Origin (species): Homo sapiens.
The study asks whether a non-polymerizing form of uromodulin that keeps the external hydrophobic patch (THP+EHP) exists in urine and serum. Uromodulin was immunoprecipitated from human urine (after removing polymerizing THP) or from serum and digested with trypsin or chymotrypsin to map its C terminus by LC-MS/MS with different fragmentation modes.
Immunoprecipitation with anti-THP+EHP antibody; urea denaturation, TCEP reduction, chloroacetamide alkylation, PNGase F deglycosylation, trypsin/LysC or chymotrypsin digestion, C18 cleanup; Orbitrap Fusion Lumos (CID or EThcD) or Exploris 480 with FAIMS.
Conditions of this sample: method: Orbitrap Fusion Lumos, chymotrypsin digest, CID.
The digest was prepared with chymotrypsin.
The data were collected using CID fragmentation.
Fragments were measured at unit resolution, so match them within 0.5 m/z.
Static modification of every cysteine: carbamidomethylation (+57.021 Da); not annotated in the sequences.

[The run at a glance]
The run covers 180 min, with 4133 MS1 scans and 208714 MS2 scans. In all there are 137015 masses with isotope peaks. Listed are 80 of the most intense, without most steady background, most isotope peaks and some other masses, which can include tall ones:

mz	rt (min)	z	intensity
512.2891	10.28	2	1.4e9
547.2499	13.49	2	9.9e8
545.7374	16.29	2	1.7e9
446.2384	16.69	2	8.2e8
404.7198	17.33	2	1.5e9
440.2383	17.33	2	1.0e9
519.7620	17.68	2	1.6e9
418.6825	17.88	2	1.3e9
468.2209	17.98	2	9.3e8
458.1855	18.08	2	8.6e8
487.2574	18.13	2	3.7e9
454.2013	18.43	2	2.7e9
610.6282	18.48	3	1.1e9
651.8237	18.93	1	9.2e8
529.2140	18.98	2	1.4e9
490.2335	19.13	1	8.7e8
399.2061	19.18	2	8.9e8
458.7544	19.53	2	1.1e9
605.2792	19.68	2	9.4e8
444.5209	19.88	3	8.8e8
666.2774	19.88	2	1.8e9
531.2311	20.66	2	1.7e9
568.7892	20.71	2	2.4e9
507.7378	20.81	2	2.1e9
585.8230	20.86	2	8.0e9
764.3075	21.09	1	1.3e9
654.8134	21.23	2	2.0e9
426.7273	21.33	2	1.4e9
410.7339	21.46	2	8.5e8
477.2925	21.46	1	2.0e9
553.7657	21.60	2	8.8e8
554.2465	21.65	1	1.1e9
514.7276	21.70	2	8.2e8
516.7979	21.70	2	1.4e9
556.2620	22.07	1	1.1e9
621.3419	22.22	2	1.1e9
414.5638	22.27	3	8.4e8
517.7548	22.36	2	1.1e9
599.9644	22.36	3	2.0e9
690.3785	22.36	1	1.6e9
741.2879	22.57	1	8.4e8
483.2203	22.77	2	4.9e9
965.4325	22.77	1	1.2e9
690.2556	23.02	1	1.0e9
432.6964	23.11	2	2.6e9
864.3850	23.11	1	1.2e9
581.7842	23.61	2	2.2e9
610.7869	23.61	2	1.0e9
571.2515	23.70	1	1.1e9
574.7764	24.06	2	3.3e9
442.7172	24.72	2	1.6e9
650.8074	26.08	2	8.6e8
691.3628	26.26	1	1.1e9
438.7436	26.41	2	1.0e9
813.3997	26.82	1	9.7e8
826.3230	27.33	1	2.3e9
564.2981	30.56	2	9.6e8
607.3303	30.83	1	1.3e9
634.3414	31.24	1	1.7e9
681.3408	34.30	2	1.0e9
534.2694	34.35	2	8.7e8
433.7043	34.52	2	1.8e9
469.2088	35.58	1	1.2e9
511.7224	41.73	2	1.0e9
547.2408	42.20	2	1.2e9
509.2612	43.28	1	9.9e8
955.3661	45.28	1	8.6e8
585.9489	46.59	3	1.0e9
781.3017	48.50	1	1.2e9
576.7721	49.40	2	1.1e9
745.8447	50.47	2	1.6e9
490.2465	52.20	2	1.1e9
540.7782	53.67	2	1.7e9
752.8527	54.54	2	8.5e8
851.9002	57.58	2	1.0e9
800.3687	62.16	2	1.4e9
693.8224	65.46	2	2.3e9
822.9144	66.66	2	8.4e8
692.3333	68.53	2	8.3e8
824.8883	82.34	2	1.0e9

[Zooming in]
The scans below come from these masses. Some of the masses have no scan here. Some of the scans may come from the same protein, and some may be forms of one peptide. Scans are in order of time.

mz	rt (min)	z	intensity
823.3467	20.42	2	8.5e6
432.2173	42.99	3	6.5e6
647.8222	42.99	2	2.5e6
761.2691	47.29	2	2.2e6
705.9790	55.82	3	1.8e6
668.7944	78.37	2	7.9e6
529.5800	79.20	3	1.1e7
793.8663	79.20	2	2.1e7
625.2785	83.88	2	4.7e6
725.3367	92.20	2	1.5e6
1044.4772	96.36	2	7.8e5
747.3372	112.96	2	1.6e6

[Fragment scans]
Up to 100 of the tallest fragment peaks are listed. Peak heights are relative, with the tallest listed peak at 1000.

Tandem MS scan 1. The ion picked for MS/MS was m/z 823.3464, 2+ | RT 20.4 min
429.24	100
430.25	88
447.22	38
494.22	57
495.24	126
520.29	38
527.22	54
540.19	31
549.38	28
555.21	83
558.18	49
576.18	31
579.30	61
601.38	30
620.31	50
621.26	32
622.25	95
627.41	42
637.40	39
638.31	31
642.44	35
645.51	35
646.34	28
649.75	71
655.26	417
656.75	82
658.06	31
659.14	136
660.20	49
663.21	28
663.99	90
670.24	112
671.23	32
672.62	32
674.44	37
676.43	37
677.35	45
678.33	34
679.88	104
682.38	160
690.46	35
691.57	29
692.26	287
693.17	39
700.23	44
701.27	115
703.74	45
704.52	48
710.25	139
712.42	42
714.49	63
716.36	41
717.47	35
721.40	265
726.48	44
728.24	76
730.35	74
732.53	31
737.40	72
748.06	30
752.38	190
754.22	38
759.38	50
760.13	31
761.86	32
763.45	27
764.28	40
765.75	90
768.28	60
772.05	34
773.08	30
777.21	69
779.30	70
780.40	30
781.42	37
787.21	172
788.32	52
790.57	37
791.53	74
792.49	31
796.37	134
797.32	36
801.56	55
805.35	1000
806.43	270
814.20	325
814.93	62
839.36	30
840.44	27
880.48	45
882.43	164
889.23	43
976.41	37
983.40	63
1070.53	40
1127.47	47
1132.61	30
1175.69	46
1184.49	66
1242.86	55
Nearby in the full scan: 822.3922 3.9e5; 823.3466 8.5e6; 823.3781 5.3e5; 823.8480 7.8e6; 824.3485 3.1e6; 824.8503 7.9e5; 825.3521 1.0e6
Fragment matches: y5+ (670.24) | y7+ (882.43) | y8+ (983.40) | y9+ (1070.53) | y10+ (1127.47) | y11+ (1184.49) | y13++ (679.88) | b7+ (576.18) | b8+ (663.21) | b9+ (764.28) | b11+ (976.41) | b12+ (1132.61) | b14++ (663.99) | b15++ (721.40) | y10-H2O++ (555.21) | b7-H2O+ (558.18) | p-H2O++ (814.20) | y5+ iso1 (671.23)
Match: TADSSGGSTPDRGHDW (confidence 99%)
From: Sushi domain-containing protein 2 (SUSD2, Q9UGT4)

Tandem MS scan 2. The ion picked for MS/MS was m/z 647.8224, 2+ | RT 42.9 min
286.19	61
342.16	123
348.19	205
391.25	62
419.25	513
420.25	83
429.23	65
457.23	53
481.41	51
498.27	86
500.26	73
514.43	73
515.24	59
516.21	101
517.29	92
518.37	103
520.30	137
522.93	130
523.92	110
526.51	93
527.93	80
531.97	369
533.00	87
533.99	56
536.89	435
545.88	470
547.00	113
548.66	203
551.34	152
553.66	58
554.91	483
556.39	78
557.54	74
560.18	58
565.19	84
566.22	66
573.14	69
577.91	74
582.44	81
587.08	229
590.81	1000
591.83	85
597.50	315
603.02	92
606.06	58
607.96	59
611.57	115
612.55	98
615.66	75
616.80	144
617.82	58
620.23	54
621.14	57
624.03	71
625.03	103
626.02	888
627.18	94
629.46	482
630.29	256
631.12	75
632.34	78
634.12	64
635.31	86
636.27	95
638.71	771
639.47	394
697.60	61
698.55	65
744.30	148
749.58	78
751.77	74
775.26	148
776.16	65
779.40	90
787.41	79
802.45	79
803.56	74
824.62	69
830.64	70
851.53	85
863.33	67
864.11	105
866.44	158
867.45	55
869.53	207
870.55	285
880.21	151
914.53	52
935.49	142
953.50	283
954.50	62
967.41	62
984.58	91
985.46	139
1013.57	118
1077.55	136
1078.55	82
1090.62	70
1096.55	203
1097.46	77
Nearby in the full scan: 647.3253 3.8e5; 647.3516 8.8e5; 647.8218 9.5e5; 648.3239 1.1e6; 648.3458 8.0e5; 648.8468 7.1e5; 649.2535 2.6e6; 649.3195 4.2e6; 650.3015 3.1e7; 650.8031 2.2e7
Fragment matches: y2+ (342.16) | y3+ (429.23) | y4+ (560.18) | y6+ (744.30) | y8++ (500.26) | y9+ (1096.55) | y10++ (597.50) | b5+ (551.34) | b8+ (866.44) | b9+ (953.50) | b10+ (1090.62) | b10++ (545.88) | b9-H2O+ (935.49) | p-H2O++ (638.71) | b8+ iso1 (867.45) | b9+ iso1 (954.50) | y9+ iso1 (1097.46)
Match: TPPRVPSMSHW (confidence 99%)
From: Sushi domain-containing protein 2 (SUSD2, Q9UGT4)

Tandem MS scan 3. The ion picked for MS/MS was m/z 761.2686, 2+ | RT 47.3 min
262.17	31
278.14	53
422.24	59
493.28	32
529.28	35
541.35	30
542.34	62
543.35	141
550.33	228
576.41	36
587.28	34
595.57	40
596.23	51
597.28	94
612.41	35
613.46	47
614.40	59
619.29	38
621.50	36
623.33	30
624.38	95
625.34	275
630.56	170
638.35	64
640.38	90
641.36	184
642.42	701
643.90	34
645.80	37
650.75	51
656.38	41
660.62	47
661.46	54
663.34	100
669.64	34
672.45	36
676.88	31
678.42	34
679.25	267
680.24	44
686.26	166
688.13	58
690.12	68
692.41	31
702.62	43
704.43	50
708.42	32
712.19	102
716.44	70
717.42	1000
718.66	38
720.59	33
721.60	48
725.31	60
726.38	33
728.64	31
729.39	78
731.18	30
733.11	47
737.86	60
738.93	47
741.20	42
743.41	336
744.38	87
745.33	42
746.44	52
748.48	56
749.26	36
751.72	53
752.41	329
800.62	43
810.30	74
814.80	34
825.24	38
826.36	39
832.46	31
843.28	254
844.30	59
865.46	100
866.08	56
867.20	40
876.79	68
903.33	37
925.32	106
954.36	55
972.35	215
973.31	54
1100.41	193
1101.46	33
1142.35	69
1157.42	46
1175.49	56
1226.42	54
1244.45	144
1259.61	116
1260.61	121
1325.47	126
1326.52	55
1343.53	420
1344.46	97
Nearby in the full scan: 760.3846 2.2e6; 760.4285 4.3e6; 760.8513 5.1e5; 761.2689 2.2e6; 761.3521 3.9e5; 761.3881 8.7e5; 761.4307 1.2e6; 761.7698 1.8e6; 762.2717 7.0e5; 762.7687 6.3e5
Fragment matches: y2+ (278.14) | y4+ (422.24) | y5+ (550.33) | y6+ (679.25) | y7+ (810.30) | y8+ (925.32) | y10+ (1142.35) | b5+ (597.28) | b6+ (712.19) | b7+ (843.28) | b8+ (972.35) | b9+ (1100.41) | b10+ (1157.42) | b11+ (1244.45) | b12+ (1343.53) | b7-H2O+ (825.24) | b8-H2O+ (954.36) | b11-H2O+ (1226.42) | b12-H2O+ (1325.47) | p-H2O++ (752.41) | y6+ iso1 (680.24) | b7+ iso1 (844.30) | b8+ iso1 (973.31) | b9+ iso1 (1101.46) | b12+ iso1 (1344.46)
Match: TDYGCDMEQGSVC (confidence 99%)
From: Sushi domain-containing protein 2 (SUSD2, Q9UGT4)

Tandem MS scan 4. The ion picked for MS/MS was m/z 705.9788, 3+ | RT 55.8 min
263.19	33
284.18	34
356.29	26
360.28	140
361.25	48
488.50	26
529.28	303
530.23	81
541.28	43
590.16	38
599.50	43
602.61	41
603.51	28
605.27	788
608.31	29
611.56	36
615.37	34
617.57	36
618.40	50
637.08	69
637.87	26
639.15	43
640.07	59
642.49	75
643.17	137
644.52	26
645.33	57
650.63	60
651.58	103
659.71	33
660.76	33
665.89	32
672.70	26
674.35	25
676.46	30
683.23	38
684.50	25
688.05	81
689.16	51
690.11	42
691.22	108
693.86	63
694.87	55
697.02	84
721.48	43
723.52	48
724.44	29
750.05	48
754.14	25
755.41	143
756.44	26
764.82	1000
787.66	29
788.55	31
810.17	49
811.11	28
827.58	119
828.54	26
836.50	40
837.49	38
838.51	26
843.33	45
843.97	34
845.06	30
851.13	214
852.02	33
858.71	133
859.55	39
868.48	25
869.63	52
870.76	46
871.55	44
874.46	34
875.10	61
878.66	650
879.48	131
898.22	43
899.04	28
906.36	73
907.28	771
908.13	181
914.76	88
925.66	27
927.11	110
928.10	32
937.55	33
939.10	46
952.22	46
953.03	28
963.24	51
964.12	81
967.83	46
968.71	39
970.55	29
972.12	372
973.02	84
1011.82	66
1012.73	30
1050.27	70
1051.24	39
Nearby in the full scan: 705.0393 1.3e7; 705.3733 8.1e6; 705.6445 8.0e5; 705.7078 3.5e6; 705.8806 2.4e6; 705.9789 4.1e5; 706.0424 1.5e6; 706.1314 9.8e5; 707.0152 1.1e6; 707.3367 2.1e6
Fragment matches: y2+ (263.19) | y3+ (360.28) | y6+ (674.35) | y16++ (827.58) | y18++ (914.76) | y19++ (972.12) | b18++ (878.66) | b19++ (927.11) | y3+ iso1 (361.25)
Match: TADSSGGSTPDRGHDWGAPPF as its M+1 isotope (confidence 98%)
From: Sushi domain-containing protein 2 (SUSD2, Q9UGT4)

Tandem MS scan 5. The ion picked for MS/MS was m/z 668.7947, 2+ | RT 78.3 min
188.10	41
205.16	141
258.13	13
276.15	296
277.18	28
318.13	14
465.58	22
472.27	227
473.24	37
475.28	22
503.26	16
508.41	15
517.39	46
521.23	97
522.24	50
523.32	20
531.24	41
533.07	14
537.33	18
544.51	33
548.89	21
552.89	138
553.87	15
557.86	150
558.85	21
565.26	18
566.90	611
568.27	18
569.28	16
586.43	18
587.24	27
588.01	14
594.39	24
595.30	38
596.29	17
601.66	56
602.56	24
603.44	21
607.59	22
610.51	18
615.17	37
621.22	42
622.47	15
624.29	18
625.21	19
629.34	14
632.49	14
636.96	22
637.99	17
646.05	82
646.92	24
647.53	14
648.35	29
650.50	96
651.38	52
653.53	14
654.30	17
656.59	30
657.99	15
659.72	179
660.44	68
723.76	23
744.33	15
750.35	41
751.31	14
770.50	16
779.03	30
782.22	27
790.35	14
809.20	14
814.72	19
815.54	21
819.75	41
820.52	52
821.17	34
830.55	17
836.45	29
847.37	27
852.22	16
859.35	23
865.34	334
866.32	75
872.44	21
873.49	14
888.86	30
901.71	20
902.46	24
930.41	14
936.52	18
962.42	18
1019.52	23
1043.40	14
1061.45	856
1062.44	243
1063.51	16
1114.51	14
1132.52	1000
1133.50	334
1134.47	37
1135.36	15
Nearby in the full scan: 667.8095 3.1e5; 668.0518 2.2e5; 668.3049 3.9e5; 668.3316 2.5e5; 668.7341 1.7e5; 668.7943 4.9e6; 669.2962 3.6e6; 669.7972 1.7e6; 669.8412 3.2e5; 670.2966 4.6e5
Fragment matches: y1+ (205.16) | y2+ (276.15) | y4+ (472.27) | y5+ (587.24) | y7+ (872.44) | y8+ (1019.52) | b5+ (621.22) | b6+ (750.35) | b7+ (865.34) | b9+ (1061.45) | b10+ (1132.52) | b10++ (566.90) | y1-NH3+ (188.10) | b7-H2O+ (847.37) | b10-H2O++ (557.86) | p-H2O++ (659.72) | y4+ iso1 (473.24) | b6+ iso1 (751.31) | b7+ iso1 (866.32) | y7+ iso1 (873.49) | b9+ iso1 (1062.44) | b10+ iso1 (1133.50)
Match: SDDFREDPVAW (confidence 99%)
From: Sushi domain-containing protein 2 (SUSD2, Q9UGT4)

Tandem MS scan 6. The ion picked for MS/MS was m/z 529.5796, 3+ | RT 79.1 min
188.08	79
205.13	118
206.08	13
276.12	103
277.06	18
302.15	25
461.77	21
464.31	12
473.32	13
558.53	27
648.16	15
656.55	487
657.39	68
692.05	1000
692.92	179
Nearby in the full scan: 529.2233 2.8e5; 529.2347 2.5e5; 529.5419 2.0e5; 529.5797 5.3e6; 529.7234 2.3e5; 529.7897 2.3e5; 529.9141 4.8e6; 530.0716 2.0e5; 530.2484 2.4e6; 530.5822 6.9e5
Relative to scan 5, the neutral mass is about 250.14 Da heavier. The peaks in common include that scan's y1+ and y2+. Moved by the same mass, divided by the ion's charge: that scan's b10++ to 692.05 (b12++ here).
Fragment matches: y1+ (205.13) | y2+ (276.12) | b9++ (558.53) | b11++ (656.55) | b12++ (692.05) | b12+++ (461.77)
Match: HLSDDFREDPVAW (confidence 90%)
From: Sushi domain-containing protein 2 (SUSD2, Q9UGT4)

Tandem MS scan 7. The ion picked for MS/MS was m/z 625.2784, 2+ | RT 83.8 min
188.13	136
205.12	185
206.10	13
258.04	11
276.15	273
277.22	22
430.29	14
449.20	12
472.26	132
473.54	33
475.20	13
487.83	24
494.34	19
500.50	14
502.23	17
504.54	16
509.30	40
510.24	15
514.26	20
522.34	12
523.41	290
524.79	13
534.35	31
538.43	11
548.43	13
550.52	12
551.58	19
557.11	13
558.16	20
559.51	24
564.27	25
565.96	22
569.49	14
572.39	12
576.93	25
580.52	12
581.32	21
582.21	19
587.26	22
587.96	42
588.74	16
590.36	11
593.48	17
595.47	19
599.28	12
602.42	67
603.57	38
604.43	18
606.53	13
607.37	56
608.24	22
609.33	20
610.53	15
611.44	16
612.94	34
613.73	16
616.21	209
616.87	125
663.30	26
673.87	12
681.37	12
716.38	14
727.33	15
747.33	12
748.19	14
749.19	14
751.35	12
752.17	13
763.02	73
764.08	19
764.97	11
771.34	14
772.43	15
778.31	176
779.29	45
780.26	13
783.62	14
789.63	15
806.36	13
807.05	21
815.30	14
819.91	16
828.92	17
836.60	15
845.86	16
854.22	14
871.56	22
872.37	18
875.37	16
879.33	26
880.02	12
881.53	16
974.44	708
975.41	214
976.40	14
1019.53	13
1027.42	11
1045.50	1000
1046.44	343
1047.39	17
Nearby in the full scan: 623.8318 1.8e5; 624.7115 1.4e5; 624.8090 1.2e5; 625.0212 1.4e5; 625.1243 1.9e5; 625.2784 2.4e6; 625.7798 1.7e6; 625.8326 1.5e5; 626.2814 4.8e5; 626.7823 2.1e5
Relative to scan 5, this peptide measures about 87.03 Da lighter. The peaks in common include that scan's y1+, y2+, y4+ and y5+. Shifted by that mass: that scan's b5+ to 534.35 (b4+ here), b6+ to 663.30 (b5+ here), b7+ to 778.31 (b6+ here), b9+ to 974.44 (b8+ here), b10+ to 1045.50 (b9+ here).
Fragment matches: y1+ (205.12) | y2+ (276.15) | y4+ (472.26) | y5+ (587.26) | b4+ (534.35) | b5+ (663.30) | b6+ (778.31) | b8+ (974.44) | b9+ (1045.50) | b9++ (523.41) | y1-NH3+ (188.13) | p-H2O++ (616.21) | b6+ iso1 (779.29) | b8+ iso1 (975.41) | b9+ iso1 (1046.44)
Match: DDFREDPVAW (confidence 99%)
From: Sushi domain-containing protein 2 (SUSD2, Q9UGT4)

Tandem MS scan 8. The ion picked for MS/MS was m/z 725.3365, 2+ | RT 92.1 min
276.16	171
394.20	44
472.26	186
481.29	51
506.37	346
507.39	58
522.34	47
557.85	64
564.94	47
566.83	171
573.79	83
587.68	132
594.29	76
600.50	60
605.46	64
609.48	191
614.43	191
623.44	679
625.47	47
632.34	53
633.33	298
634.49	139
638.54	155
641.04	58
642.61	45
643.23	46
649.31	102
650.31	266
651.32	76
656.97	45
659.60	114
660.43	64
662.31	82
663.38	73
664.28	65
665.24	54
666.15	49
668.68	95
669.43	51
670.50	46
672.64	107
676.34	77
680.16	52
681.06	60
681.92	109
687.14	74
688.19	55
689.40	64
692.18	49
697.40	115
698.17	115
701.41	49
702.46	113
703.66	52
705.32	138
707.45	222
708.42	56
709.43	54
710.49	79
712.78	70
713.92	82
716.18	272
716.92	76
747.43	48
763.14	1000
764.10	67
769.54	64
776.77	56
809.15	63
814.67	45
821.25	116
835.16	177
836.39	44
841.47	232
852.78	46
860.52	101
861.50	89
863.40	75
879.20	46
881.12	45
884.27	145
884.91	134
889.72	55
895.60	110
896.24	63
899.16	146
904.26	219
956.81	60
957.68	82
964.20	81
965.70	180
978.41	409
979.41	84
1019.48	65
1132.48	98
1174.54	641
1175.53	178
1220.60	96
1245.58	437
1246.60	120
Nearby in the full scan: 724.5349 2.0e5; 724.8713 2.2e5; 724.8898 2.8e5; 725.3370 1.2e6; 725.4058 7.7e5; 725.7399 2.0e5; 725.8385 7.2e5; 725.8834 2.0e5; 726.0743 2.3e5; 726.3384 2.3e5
Against scan 5, this peptide measures about 113.08 Da heavier. The peaks in common include scan 5's y2+, y4+ and y8+. Moved by the same mass, divided by the ion's charge: that scan's b6+ to 863.40 (b7+ here), b7+ to 978.41 (b8+ here), b9+ to 1174.54 (b10+ here), b10+ to 1245.58 (b11+ here), b10++ to 623.44 (b11++ here).
Fragment matches: y2+ (276.16) | y4+ (472.26) | y8+ (1019.48) | b7+ (863.40) | b8+ (978.41) | b10+ (1174.54) | b11+ (1245.58) | b11++ (623.44) | b8+ iso1 (979.41) | b10+ iso1 (1175.53) | b11+ iso1 (1246.60)
Match: LSDDFREDPVAW (confidence 99%)
From: Sushi domain-containing protein 2 (SUSD2, Q9UGT4)

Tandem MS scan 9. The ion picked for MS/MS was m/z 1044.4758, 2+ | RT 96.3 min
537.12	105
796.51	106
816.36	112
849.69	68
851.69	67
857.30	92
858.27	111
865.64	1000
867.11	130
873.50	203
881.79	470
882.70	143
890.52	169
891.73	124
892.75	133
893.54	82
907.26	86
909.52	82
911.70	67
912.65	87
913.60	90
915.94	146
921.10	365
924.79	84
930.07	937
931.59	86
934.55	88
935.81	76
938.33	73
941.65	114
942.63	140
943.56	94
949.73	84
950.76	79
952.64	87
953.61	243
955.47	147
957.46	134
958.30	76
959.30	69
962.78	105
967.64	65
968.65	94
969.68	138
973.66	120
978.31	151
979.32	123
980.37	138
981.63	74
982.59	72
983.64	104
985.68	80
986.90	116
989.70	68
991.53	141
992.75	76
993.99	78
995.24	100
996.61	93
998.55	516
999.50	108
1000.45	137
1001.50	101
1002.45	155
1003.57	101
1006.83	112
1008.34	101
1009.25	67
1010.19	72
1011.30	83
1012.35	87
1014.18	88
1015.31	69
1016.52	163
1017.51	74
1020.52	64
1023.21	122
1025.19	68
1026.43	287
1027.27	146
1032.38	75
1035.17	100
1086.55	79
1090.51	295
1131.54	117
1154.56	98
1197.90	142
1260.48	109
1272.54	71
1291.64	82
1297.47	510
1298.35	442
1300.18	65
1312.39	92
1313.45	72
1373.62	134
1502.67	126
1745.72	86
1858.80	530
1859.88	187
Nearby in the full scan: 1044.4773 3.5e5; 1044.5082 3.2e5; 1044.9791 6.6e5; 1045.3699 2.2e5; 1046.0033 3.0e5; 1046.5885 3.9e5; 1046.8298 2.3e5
Fragment matches: y8+ (957.46) | y9+ (1086.55) | y10+ (1272.54) | b7+ (816.36) | b8+ (1002.45) | b9+ (1131.54) | b10+ (1260.48) | b11+ (1373.62) | b12+ (1502.67) | b14+ (1745.72) | b15+ (1858.80) | b15++ (930.07) | b15-H2O++ (921.10) | y8+ iso1 (958.30) | b8+ iso1 (1003.57) | b15+ iso1 (1859.88)
Match: ARTQCQAWEELEDQLPN (confidence 99%)
From: Sushi domain-containing protein 2 (SUSD2, Q9UGT4)

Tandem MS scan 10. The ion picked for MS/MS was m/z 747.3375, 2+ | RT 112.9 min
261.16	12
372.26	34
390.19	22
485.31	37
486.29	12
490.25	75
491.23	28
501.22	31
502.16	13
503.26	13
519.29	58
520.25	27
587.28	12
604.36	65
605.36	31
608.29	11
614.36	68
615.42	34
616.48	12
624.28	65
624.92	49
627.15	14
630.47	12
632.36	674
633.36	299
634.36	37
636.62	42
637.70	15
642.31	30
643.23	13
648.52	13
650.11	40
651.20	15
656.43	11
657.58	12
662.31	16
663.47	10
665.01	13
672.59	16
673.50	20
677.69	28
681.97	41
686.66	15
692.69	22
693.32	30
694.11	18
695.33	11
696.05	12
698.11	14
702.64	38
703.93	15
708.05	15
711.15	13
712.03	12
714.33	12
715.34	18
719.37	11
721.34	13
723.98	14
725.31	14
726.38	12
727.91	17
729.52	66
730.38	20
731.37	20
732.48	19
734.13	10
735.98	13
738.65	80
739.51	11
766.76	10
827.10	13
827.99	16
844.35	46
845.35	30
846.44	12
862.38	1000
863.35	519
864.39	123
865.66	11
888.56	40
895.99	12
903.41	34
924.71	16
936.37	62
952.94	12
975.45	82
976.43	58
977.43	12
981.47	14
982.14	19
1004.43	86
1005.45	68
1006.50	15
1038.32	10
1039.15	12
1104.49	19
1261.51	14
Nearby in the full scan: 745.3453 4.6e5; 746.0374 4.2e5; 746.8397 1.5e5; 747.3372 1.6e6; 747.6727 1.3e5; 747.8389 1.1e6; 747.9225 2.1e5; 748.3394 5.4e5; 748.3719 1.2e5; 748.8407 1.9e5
Fragment matches: y4+ (490.25) | y7+ (862.38) | y8+ (975.45) | b3+ (390.19) | b4+ (519.29) | b5+ (632.36) | b6+ (729.52) | b8+ (1004.43) | b3-H2O+ (372.26) | b4-H2O+ (501.22) | b5-H2O+ (614.36) | a5+ (604.36) | p-H2O++ (738.65) | b4-H2O+ iso1 (502.16) | b4+ iso1 (520.25) | b5-H2O+ iso1 (615.42) | b5+ iso1 (633.36) | b6+ iso1 (730.38) | y7+ iso1 (863.35) | b8+ iso1 (1005.45)
Match: FLEELPDCPCTL (confidence 99%)
From: Sushi domain-containing protein 2 (SUSD2, Q9UGT4)

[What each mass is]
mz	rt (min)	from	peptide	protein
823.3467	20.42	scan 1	TADSSGGSTPDRGHDW	SUSD2
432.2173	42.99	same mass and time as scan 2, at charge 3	TPPRVPSMSHW	SUSD2
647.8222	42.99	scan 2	TPPRVPSMSHW	SUSD2
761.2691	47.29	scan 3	TDYGCDMEQGSVC	SUSD2
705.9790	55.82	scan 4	TADSSGGSTPDRGHDWGAPPF as its M+1 isotope	SUSD2
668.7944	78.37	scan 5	SDDFREDPVAW	SUSD2
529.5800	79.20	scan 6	HLSDDFREDPVAW	SUSD2
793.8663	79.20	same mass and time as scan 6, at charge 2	HLSDDFREDPVAW	SUSD2
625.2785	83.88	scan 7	DDFREDPVAW	SUSD2
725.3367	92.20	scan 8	LSDDFREDPVAW	SUSD2
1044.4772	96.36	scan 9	ARTQCQAWEELEDQLPN	SUSD2
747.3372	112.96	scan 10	FLEELPDCPCTL	SUSD2

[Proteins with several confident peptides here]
- Scans 1, 2, 3, 4, 5, 6, 7, 8, 9 and 10: 10 peptides of Sushi domain-containing protein 2 (SUSD2, Q9UGT4). These scans cover residues 276-317, 329-341, 377-397 and 399-409 of its 822 residues.